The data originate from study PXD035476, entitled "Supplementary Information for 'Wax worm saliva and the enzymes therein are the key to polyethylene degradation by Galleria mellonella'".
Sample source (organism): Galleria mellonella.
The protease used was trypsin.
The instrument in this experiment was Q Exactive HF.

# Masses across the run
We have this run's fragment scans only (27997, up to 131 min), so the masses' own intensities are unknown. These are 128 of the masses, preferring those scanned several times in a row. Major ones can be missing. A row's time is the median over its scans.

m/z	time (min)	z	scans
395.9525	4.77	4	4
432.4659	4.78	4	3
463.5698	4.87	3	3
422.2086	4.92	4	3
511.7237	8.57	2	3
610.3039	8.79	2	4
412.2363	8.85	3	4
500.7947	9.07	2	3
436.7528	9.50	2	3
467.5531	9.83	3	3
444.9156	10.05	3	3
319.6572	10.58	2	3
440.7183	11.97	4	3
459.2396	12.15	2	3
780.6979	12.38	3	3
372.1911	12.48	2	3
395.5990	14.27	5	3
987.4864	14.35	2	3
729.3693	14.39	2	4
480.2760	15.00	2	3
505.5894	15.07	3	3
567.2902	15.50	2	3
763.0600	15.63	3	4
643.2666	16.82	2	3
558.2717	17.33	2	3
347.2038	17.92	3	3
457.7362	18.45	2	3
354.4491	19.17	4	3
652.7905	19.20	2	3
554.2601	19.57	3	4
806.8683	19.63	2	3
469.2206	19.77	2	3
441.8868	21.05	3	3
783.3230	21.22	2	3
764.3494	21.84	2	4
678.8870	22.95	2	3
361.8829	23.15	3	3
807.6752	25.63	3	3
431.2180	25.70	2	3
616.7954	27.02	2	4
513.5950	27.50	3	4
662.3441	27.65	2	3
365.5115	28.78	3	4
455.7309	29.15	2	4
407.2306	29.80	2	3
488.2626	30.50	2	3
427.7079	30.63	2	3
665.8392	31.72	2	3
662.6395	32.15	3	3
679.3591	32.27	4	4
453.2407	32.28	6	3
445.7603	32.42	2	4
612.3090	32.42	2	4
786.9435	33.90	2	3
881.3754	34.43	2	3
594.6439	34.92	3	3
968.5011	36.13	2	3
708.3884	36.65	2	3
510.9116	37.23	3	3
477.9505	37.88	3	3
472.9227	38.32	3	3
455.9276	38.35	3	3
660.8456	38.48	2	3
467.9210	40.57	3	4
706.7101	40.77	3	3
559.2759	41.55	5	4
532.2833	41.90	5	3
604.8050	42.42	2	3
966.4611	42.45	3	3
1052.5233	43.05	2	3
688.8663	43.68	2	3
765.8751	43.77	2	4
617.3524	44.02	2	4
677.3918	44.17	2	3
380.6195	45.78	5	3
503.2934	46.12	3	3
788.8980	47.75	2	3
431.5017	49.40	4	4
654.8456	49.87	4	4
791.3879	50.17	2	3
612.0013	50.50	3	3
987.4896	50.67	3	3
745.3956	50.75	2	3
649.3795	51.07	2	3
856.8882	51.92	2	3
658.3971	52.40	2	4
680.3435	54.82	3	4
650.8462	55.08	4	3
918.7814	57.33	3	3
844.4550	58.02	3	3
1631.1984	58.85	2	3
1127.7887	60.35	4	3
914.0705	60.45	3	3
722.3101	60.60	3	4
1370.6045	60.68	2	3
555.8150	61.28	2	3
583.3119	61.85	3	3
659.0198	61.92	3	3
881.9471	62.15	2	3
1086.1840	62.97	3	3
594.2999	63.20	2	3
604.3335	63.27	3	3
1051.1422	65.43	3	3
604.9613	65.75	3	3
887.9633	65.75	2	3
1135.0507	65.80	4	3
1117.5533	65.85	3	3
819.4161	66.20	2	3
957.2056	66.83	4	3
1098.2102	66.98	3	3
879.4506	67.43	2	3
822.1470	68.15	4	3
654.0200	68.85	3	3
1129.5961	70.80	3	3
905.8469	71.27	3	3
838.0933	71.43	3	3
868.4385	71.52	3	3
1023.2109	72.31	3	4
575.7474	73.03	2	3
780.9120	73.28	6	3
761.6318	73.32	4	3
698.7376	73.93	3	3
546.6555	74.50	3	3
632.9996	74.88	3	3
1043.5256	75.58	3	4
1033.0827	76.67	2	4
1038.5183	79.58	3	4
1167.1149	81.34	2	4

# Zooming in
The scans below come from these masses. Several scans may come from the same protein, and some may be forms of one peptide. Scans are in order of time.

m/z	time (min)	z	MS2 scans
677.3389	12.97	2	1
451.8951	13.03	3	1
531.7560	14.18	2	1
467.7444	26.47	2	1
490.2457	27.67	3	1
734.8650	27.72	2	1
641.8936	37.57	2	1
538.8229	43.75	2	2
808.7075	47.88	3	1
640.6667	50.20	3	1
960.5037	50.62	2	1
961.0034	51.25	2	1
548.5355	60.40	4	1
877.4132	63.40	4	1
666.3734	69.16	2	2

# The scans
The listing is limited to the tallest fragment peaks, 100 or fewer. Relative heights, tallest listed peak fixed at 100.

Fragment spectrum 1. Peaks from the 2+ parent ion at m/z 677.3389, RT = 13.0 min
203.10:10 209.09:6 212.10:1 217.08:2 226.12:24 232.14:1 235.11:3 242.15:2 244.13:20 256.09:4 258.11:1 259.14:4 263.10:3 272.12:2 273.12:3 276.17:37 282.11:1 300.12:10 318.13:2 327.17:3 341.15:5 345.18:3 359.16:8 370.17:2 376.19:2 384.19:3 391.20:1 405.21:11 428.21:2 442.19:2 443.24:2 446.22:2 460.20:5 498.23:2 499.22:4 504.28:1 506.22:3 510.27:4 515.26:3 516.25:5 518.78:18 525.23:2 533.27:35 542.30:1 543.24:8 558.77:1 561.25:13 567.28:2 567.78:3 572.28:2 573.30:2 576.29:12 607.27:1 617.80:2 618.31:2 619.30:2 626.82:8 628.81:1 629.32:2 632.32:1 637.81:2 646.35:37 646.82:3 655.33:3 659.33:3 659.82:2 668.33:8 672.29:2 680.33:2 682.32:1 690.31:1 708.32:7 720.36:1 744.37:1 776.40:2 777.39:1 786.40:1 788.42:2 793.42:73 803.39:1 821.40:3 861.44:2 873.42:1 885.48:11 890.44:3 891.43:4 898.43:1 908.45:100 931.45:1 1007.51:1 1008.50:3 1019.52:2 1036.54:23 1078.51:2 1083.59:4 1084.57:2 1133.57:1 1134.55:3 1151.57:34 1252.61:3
Labelled peaks:
ion	m/z
b2	203.10
int. TD	217.08
int. DF-28	235.11
int. IQ	242.15
int. DK	244.13
int. QE	258.11
y2-17	259.14
int. DF	263.10
b5-18^2	272.12
y2	276.17
b3-18	300.12
b3	318.13
int. TDK-18	327.17
int. TDK	345.18
int. DKD	359.16
int. DFI	376.19
int. KDF	391.20
y3	405.21
b4-18	428.21
b4	446.22
int. TDKD	460.20
int. DKDF	506.22
y8-17^2	510.27
y4-18	515.26
y4-17	516.25
y8^2	518.78
y4	533.27
b5-18	543.24
b5	561.25
y9-18^2	567.28
y9-17^2	567.78
y9^2	576.29
y10-18^2	617.80
y10-17^2	618.31
y10^2	626.82
y5-17	629.32
y5	646.35
p-18^2	668.33
a6	680.33
b6-18	690.31
b6	708.32
y6-17	776.40
y6	793.42
b7-18	803.39
b7	821.40
y7-18	890.44
y7-17	891.43
y7	908.45
b8-18	931.45
y8-17	1019.52
y8	1036.54
b9	1078.51
y9-17	1134.55
y9	1151.57
y10	1252.61
First choice: TTDKDFIQETR - 99%

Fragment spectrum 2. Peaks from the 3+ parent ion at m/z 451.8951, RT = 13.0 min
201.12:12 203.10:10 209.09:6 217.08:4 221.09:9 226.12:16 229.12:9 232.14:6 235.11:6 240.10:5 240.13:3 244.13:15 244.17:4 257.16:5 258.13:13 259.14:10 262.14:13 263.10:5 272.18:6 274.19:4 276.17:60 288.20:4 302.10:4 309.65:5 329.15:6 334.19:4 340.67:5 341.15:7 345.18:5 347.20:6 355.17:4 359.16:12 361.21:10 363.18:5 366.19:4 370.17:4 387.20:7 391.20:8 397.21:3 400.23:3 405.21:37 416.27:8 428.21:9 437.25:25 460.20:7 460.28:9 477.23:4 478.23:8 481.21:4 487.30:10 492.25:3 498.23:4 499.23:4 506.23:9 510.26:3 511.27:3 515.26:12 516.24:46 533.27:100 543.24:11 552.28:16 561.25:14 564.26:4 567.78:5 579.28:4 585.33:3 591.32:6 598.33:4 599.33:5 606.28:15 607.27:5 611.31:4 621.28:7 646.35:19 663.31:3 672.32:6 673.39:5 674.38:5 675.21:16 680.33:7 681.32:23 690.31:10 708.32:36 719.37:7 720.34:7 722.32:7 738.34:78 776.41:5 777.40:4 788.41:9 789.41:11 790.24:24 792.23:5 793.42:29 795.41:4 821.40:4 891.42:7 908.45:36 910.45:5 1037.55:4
Same neutral mass as scan 1, in a different charge state and at about the same time. The peaks in common include scan 1's b6, b7, y2, y3, y4, y5, y6 and y7.
Labelled peaks:
ion	m/z
b2	203.10
int. DF-28	235.11
int. DK	244.13
y4-18^2	258.13
y2-17	259.14
int. DF	263.10
y2	276.17
int. DKD	359.16
y3-18	387.20
int. KDF	391.20
y6^2	397.21
y3	405.21
b4-18	428.21
int. TDKD	460.20
int. DKDF	506.23
y8-17^2	510.26
y4-18	515.26
y4-17	516.24
y4	533.27
b5-18	543.24
b5	561.25
y9-17^2	567.78
y5	646.35
a6	680.33
b6-18	690.31
b6	708.32
y6	793.42
b7	821.40
y7-17	891.42
y7	908.45
First choice: TTDKDFIQETR - 99%
Probable second peptide in the scan: SEKFDEQAQLR/3 at m/z 450.90, with b2 217.08, y2 288.20, b3 345.18, y3 416.27, y4 487.30, b5 607.27

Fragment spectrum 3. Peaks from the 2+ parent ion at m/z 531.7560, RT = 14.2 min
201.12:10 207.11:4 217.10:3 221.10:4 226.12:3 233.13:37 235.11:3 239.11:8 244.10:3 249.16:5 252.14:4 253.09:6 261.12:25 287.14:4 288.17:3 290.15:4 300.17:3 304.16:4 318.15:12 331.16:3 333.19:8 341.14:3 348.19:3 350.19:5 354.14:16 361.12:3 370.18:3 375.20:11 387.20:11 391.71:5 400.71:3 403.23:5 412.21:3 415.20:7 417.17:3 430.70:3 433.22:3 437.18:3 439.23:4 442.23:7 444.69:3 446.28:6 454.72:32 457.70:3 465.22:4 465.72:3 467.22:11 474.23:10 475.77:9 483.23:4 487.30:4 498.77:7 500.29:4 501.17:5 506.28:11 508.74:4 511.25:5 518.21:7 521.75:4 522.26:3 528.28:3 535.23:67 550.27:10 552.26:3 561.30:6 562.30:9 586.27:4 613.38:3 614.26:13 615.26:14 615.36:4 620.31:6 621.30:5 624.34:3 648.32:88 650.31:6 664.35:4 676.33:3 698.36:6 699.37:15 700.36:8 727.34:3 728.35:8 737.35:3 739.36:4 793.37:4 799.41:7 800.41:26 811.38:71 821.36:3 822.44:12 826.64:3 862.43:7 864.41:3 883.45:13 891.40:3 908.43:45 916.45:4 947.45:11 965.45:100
Labelled peaks:
ion	m/z
int. PY-28	233.13
b3	252.14
int. PY	261.12
y2-17	287.14
y2	304.16
int. GPY	318.15
int. C[+57.0215]AE	361.12
y3	375.20
a4	387.20
b4	415.20
y7^2	454.72
y8-18^2	474.23
y8^2	483.23
a5	500.29
y4-17	518.21
b5	528.28
y4	535.23
y5	648.32
y6-18	793.37
y6	811.38
y7-17	891.40
y7	908.43
y8-18	947.45
y8	965.45
First choice: PGPYIC[+57.0215]AER - 99%

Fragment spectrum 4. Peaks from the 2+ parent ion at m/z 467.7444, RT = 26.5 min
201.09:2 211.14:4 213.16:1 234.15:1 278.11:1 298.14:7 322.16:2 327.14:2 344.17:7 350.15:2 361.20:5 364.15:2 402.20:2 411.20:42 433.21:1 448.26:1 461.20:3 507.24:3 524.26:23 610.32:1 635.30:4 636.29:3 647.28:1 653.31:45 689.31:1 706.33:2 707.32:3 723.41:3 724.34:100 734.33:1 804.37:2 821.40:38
Labelled peaks:
ion	m/z
int. AE	201.09
b2	211.14
int. PAE	298.14
int. YW-28	322.16
y2-17	344.17
int. YW	350.15
y2	361.20
int. AEY	364.15
y6-18^2	402.20
y6^2	411.20
int. PAEY	461.20
y3-17	507.24
y3	524.26
y4-18	635.30
int. PAEYW	647.28
y4	653.31
y5-18	706.33
y5-17	707.32
y5	724.34
y6-17	804.37
y6	821.40
First choice: LPAEYWR - 99%

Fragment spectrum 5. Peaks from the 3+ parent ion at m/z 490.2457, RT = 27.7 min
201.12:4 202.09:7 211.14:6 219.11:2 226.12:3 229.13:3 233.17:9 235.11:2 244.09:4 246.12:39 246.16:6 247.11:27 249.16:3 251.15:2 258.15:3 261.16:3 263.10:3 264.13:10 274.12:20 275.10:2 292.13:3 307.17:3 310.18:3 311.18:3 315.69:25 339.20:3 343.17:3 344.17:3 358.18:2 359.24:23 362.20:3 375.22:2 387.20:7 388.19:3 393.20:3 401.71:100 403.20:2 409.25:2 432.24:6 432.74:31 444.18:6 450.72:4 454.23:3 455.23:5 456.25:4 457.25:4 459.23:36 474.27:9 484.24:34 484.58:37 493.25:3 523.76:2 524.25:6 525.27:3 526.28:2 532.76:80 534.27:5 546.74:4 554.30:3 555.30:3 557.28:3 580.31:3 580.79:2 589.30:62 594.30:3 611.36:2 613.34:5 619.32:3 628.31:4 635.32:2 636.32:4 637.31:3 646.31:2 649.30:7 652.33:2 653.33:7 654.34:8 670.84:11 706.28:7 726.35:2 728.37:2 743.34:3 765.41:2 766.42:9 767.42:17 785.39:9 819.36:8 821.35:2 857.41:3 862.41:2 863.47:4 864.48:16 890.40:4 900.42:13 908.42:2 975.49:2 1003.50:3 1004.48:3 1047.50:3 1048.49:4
Labelled peaks:
ion	m/z
y2-17	229.13
int. LF-28	233.17
int. FD-28	235.11
y2	246.16
int. LF	261.16
int. FD	263.10
a2	264.13
b2-18	274.12
b2-17	275.10
b2	292.13
y5-17^2	307.17
y5^2	315.69
y3	359.24
b3-18	387.20
y7-17^2	393.20
y7^2	401.71
int. DGDR	444.18
y8-17^2	450.72
y4-18	456.25
y8^2	459.23
y4	474.27
p-18^3	484.24
p-18^3 iso1	484.58
y9-18^2	523.76
y9-17^2	524.25
y9^2	532.76
b4-18	534.27
b9-18^2	546.74
y10-17^2	580.79
y10^2	589.30
y5-17	613.34
b5-18	649.30
y11^2	670.84
y6-17	728.37
y7-17	785.39
b7-18	821.35
y8-17	900.42
y9-17	1047.50
First choice: QYLFDGDRDIAR - 99%

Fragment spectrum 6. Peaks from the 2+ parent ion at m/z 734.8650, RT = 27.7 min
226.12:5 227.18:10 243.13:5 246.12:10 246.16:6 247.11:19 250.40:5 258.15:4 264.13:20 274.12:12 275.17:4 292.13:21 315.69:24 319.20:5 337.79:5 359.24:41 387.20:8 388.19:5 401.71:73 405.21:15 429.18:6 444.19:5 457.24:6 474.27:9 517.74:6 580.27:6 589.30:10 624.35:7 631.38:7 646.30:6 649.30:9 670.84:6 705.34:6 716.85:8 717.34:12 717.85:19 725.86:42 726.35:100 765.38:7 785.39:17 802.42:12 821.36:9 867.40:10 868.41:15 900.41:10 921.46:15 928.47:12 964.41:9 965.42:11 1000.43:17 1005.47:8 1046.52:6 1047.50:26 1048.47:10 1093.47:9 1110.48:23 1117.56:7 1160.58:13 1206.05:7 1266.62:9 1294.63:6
Same neutral mass as scan 5, in a different charge state and at about the same time. Shared peaks include scan 5's b2, y2, y3, y4, y7^2, y10^2 and y11^2.
Labelled peaks:
ion	m/z
y2	246.16
a2	264.13
b2-18	274.12
b2	292.13
y3	359.24
b3-18	387.20
b3-17	388.19
y7^2	401.71
b3	405.21
int. DGDR	444.19
y4-17	457.24
y4	474.27
y10^2	589.30
b5-18	649.30
y11^2	670.84
p-18^2	725.86
p-17^2	726.35
y7-17	785.39
y7	802.42
y8-17	900.41
b9-17	1093.47
b9	1110.48
y10-17	1160.58
First choice: QYLFDGDRDIAR - 99%

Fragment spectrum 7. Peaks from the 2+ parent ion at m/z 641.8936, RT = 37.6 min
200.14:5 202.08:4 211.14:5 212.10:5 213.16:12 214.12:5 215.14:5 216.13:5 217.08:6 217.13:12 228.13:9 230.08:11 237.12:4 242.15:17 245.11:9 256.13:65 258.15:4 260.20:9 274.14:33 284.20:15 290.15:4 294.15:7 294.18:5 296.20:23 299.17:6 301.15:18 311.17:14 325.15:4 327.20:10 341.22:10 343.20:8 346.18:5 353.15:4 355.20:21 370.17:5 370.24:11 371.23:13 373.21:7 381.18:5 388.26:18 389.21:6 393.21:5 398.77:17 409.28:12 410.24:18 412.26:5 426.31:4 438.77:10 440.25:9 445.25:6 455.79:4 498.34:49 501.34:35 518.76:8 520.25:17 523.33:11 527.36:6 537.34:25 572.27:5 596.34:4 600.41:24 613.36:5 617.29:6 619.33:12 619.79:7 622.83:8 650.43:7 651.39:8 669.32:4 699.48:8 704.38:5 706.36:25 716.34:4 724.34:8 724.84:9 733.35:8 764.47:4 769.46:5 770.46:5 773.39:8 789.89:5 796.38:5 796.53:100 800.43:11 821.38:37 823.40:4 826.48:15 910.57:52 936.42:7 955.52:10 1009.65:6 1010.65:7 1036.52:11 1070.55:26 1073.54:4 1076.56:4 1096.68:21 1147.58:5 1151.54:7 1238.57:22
Labelled peaks:
ion	m/z
b3-18	256.13
y2	260.20
b3	274.14
int. PVV	296.20
int. SVN	301.15
int. VNP	311.17
int. VIQ	341.22
b4-18	355.20
y3-18	370.24
y3-17	371.23
b4	373.21
y3	388.26
y7^2	398.77
int. PVVI	409.28
int. VNPV	410.24
y8^2	455.79
y4	501.34
int. PVVIQ	537.34
y5	600.41
int. PVVIQI	650.43
y6	699.48
y7	796.53
y8	910.57
y9	1009.65
y9 iso1	1010.65
y10	1096.68
First choice: SVSVNPVVIQIK - 99%

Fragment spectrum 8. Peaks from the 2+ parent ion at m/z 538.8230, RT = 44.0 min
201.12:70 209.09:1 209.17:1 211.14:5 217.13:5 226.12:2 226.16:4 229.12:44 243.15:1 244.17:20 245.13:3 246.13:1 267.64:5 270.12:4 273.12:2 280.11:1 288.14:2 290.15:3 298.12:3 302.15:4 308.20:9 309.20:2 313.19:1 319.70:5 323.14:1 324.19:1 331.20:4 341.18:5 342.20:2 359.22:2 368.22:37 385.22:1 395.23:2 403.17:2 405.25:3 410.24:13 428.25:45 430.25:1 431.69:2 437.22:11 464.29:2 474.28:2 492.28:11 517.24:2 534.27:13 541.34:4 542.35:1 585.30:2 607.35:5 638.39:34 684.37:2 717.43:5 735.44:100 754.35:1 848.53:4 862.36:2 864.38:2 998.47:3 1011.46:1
Labelled peaks:
ion	m/z
a2	201.12
int. LP	211.14
y2-18	226.16
b2	229.12
y2	244.17
int. LPP	308.20
y3-18	313.19
y6^2	319.70
b3-18	324.19
y3	331.20
b3	342.20
y7-18^2	359.22
y7^2	368.22
int. PIPS	395.23
int. PPIP	405.25
y4-18	410.24
y4	428.25
int. PPIPS	492.28
y5	541.34
y6	638.39
y7-18	717.43
y7	735.44
y8	848.53
First choice: DLLPPIPSPK - 99%

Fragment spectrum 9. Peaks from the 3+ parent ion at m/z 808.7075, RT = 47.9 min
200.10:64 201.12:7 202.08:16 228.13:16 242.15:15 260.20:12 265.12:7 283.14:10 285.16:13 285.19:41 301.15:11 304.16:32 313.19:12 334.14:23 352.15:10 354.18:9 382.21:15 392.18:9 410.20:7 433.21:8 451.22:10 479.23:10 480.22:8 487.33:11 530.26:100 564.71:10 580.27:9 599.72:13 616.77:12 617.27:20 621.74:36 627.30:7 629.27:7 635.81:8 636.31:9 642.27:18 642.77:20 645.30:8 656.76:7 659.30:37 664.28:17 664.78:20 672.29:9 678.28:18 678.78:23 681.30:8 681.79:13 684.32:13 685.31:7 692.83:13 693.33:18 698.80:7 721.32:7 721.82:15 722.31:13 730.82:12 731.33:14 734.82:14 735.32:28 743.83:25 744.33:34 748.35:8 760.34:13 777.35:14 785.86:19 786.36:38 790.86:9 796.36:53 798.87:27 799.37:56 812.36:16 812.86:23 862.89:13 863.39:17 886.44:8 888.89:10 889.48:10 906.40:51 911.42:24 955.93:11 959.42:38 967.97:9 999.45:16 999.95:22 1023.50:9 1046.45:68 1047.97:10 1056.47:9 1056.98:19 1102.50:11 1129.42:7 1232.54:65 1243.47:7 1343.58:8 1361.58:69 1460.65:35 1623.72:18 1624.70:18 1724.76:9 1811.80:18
Labelled peaks:
ion	m/z
b3	200.10
int. NS	202.08
int. LN	228.13
int. AGL	242.15
int. TY	265.12
int. NSV-18	283.14
int. GLN	285.16
a4	285.19
int. NSV	301.15
y2	304.16
b4	313.19
int. STY-18	334.14
int. STY	352.15
int. YVE	392.18
b5-17	410.20
y3	433.21
int. VSTY	451.22
y4	530.26
y9^2	616.77
y5	659.30
y10-18^2	672.29
y10^2	681.30
y11-18^2	721.82
y11-17^2	722.31
y11^2	730.82
y11^2 iso1	731.33
y6	796.36
y12^2	812.36
y12^2 iso1	812.86
y13^2	862.89
y13^2 iso1	863.39
y14^2	906.40
y15^2	955.93
y7	959.42
y16^2	999.45
y16^2 iso1	999.95
y8	1046.45
y17-17^2	1047.97
y17^2	1056.47
y17^2 iso1	1056.98
y9	1232.54
y10-18	1343.58
y10	1361.58
y11	1460.65
y12	1623.72
y13	1724.76
y14	1811.80
First choice: AAGLNSVSTYVEWSYHEPEER - 99%

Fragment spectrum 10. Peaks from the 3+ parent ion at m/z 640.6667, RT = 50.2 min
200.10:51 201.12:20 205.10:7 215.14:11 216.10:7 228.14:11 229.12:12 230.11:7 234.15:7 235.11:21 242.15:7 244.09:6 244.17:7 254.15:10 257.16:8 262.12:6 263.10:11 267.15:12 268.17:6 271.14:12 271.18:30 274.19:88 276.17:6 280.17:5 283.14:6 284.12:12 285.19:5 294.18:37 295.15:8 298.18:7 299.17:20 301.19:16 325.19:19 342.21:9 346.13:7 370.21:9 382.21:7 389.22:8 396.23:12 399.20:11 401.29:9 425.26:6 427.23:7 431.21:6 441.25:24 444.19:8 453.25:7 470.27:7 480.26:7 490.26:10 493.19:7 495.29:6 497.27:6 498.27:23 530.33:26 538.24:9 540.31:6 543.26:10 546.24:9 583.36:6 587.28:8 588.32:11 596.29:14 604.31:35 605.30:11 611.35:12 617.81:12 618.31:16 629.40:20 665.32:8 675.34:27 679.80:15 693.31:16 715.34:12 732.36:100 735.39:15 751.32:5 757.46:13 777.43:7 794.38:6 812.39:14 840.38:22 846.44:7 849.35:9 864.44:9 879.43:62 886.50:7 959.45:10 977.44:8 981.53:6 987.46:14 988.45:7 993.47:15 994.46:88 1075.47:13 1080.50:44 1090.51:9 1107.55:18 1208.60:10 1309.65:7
Labelled peaks:
ion	m/z
b3	200.10
int. ID-28	201.12
int. FG	205.10
int. LT	215.14
int. NT	216.10
int. GAV	228.14
int. ID	229.12
int. DF-28	235.11
int. AVA	242.15
y2-17	257.16
int. DF	263.10
a4	271.18
y2	274.19
b4	299.17
a5	342.21
b5	370.21
y3	389.22
b6	427.23
y8-18^2	431.21
a7	470.27
b7-18	480.26
y4	490.26
b7	498.27
a8	583.36
y5-17	587.28
y11-17^2	596.29
y5	604.31
b8	611.35
y6	675.34
y7-17	715.34
y7	732.36
y8	879.43
y9-17	977.44
y9	994.46
y10-17	1090.51
y10	1107.55
y11	1208.60
y12	1309.65
First choice: AGAVAGALTTIDFGANTDVR - 99%
Probable second peptide in the scan: GLTQLNEYNEQVELLR/3 at m/z 640.34, with y3 401.29, y4 530.33, y5 629.40, y6 757.46, y7 886.50

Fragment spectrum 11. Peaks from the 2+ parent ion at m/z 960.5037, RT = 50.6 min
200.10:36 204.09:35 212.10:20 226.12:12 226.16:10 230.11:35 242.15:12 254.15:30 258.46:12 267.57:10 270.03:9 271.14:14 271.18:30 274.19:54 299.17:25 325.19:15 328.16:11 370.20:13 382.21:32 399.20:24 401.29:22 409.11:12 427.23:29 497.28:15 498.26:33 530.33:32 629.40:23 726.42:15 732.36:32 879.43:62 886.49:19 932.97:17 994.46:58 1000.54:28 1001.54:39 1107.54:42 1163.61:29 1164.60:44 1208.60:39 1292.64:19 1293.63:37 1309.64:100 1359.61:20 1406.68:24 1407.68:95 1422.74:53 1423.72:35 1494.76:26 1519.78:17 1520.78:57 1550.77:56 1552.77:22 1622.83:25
The same neutral mass as scan 10, at another charge and at about the same time. Recurring here: scan 10's b7, y2, y7, y8, y9, y10, y11 and y12.
Labelled peaks:
ion	m/z
b3	200.10
int. AVA	242.15
a4	271.18
y2	274.19
b4	299.17
b5	370.20
b6	427.23
b7	498.26
y7	732.36
y8	879.43
y9	994.46
y10	1107.54
y11	1208.60
y12	1309.64
y13	1422.74
y15	1550.77
First choice: AGAVAGALTTIDFGANTDVR - 90%
Probable second peptide in the scan: GLTQLNEYNEQVELLR/2 at m/z 960.00, with y3 401.29, y4 530.33, y5 629.40, y7 886.49, y8 1000.54, y9 1163.61, y11 1406.68, y12 1519.78

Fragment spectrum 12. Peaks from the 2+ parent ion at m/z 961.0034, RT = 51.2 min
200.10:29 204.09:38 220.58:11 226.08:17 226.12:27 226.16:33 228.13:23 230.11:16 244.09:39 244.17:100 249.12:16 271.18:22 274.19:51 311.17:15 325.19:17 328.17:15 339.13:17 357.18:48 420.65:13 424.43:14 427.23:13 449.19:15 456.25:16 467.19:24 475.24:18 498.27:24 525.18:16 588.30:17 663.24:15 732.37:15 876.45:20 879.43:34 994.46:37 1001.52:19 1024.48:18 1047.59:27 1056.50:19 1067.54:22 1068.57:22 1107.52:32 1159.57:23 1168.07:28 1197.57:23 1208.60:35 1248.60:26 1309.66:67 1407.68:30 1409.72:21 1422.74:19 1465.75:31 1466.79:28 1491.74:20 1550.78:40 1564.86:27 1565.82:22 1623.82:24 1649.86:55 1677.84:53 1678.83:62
Labelled peaks:
ion	m/z
b3	200.10
int. GAV	228.13
y2	274.19
b6	427.23
b7	498.27
y7	732.37
y8	879.43
y9	994.46
y10	1107.52
y11	1208.60
y12	1309.66
y13	1422.74
y15	1550.78
First choice: AGAVAGALTTIDFGANTDVR with an M+1 precursor - 99%

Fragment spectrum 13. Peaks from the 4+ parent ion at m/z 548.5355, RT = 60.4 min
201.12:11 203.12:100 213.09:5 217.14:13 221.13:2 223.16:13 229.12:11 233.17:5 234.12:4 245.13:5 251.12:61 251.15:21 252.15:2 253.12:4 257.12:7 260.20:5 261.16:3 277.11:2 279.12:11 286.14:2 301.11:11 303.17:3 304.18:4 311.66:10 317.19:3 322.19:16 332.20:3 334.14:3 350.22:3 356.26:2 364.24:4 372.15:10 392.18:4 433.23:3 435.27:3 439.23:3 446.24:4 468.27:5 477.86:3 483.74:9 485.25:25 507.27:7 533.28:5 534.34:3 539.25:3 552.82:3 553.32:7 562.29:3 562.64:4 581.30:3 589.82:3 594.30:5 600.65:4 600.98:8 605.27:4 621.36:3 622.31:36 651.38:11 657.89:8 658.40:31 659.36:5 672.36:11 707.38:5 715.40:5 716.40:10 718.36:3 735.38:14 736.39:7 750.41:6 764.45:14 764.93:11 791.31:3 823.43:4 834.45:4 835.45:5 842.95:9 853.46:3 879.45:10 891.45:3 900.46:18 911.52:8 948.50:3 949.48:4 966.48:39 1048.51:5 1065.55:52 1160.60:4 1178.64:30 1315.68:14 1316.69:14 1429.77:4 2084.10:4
Labelled peaks:
ion	m/z
int. SL	201.12
int. LH-28	223.16
int. LD	229.12
a2	251.12
int. LH	251.15
int. GQA	257.12
b2	279.12
int. LDG	286.14
int. DGQ	301.11
y2-18	304.18
y4^2	311.66
y2	322.19
int. HIV	350.22
int. LHI	364.24
int. DGQA	372.15
int. ALHI	435.27
y11^3	439.23
y8^2	483.74
y3	485.25
y9^2	533.28
y10-17^2	581.30
y10^2	589.82
y16^3	600.65
y16^3 iso1	600.98
y4	622.31
y5-17	718.36
y13^2	750.41
y15-17^2	834.45
y15^2	842.95
y7	879.45
y16-18^2	891.45
y16^2	900.46
y17-17^2	948.50
y8	966.48
y9-17	1048.51
y9	1065.55
y10	1178.64
y11	1315.68
y11 iso1	1316.69
First choice: FMLDGQALHIVSGSLHYFR - 99%

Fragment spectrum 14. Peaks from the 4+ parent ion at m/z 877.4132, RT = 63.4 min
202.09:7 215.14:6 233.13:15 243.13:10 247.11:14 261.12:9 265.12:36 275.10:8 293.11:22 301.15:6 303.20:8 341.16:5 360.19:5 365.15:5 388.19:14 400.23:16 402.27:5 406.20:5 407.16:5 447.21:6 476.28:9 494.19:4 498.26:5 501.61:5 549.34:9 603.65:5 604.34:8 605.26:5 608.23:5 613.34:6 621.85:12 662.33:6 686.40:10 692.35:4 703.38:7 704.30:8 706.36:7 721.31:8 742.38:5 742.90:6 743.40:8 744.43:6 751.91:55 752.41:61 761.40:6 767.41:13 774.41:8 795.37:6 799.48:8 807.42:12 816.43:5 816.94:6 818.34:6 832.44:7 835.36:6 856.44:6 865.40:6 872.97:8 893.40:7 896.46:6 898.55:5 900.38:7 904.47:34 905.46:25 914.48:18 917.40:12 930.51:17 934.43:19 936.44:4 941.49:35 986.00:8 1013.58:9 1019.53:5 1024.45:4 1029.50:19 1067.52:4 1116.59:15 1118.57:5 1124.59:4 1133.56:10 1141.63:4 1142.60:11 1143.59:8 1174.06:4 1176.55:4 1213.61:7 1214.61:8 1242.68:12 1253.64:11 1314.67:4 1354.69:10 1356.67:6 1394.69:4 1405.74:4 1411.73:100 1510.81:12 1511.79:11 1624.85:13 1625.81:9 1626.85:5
Labelled peaks:
ion	m/z
a2	265.12
b2-18	275.10
b2	293.11
y6	744.43
y7-17	856.44
b8-18	893.40
y15^2	904.47
y8	930.51
y16^2	986.00
b9-18	1024.45
y17^2	1067.52
y9	1116.59
y10	1253.64
y11	1354.69
First choice: Q[+0.9840]YMPHGPVMNSEYYPGWLTHWGETLQQVR with an M+1 precursor - 85% / something else - 15%

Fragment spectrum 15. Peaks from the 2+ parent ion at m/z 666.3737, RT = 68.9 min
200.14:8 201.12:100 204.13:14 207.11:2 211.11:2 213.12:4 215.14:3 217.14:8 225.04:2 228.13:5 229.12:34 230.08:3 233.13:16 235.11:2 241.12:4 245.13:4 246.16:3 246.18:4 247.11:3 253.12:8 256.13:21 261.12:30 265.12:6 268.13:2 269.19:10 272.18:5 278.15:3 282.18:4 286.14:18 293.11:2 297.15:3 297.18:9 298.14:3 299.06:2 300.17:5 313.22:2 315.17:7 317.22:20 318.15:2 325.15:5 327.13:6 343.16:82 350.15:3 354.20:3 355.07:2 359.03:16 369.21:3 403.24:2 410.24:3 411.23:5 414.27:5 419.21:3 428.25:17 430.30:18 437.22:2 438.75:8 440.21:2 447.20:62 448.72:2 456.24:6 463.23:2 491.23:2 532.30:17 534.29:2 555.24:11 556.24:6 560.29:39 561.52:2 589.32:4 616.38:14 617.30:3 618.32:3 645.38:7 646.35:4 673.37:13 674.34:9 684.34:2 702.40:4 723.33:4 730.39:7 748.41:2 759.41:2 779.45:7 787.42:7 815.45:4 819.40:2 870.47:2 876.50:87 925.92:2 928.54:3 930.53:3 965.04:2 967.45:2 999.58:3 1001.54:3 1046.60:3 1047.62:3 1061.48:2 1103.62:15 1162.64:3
Labelled peaks:
ion	m/z
a2	201.12
y2	204.13
b2-18	211.11
int. LGG	228.13
b2	229.12
int. PY-28	233.13
int. PY	261.12
b3-18	268.13
int. WI-28	272.18
b3	286.14
int. WI	300.17
a4	315.17
y3	317.22
b4-18	325.15
b4	343.16
int. YW	350.15
a5	428.25
y4	430.30
y7^2	438.75
int. PYW	447.20
b5	456.24
int. YWI	463.23
int. IPYW	560.29
y5	616.38
int. PYWIL	673.37
int. PYWILG	730.39
y6	779.45
y7	876.50
y9	1046.60
y10	1103.62
First choice: DLGGIPYWILGK - 99%

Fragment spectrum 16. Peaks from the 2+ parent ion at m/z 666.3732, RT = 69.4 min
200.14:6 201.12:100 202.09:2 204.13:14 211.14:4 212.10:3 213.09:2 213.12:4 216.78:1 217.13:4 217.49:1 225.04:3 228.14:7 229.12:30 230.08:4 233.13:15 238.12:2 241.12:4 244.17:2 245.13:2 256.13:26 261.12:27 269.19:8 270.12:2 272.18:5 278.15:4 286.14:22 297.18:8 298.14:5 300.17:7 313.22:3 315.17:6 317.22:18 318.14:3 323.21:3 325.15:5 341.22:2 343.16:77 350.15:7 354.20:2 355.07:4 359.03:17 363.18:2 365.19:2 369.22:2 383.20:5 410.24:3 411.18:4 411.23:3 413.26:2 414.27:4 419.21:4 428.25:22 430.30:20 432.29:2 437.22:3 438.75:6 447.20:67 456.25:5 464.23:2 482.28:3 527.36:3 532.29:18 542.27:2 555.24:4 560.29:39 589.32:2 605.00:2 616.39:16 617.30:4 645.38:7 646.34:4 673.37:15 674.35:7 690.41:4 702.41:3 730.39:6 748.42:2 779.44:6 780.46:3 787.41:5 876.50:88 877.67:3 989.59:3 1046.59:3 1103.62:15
Same precursor as scan 15. Shared peaks include scan 15's y3, y4, y5, y6, y7, y7^2, y9 and y10.
Labelled peaks:
ion	m/z
a2	201.12
y2	204.13
int. IP	211.14
int. LGG	228.14
b2	229.12
int. PY-28	233.13
int. PY	261.12
int. WI-28	272.18
b3	286.14
int. WI	300.17
a4	315.17
y3	317.22
b4-18	325.15
int. LGGI	341.22
b4	343.16
int. YW	350.15
int. WIL	413.26
a5	428.25
y4	430.30
y7^2	438.75
int. PYW	447.20
b5	456.25
int. IPYW	560.29
y5	616.39
int. PYWIL	673.37
int. PYWILG	730.39
y6	779.44
y7	876.50
y8	989.59
y9	1046.59
y10	1103.62
First choice: DLGGIPYWILGK - 99%

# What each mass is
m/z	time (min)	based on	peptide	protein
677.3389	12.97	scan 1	TTDKDFIQETR	Beta-galactosidase (A0ABM3MGP1)
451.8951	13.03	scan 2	TTDKDFIQETR	Beta-galactosidase (A0ABM3MGP1)
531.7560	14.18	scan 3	PGPYIC[+57.0215]AER	Beta-galactosidase (A0ABM3MGP1)
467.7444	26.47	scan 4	LPAEYWR	Beta-galactosidase (A0ABM3MGP1)
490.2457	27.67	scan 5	QYLFDGDRDIAR	Beta-galactosidase (A0ABM3MGP1)
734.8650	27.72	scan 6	QYLFDGDRDIAR	Beta-galactosidase (A0ABM3MGP1)
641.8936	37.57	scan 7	SVSVNPVVIQIK	Beta-galactosidase (A0ABM3MGP1)
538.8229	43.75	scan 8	DLLPPIPSPK	Beta-galactosidase (A0ABM3MGP1)
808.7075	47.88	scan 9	AAGLNSVSTYVEWSYHEPEER	Beta-galactosidase (A0ABM3MGP1)
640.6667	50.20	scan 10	AGAVAGALTTIDFGANTDVR	Beta-galactosidase (A0ABM3MGP1)
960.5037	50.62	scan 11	AGAVAGALTTIDFGANTDVR	Beta-galactosidase (A0ABM3MGP1)
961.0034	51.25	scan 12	AGAVAGALTTIDFGANTDVR with an M+1 precursor	Beta-galactosidase (A0ABM3MGP1)
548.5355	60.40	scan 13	FMLDGQALHIVSGSLHYFR	Beta-galactosidase (A0ABM3MGP1)
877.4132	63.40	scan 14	Q[+0.9840]YMPHGPVMNSEYYPGWLTHWGETLQQVR with an M+1 precursor	Beta-galactosidase (A0ABM3MGP1)
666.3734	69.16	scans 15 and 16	DLGGIPYWILGK	Beta-galactosidase (A0ABM3MGP1)

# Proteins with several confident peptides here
- Scans 1, 2, 3, 4, 5, 6, 7, 8, 9, 10, 11, 12, 13, 14, 15 and 16: 11 peptides of Beta-galactosidase (LOC113517594, A0ABM3MGP1). These scans cover residues 34-45, 72-97, 105-137, 153-173, 181-191, 261-280, 288-316 and 396-405 of its 2871 residues.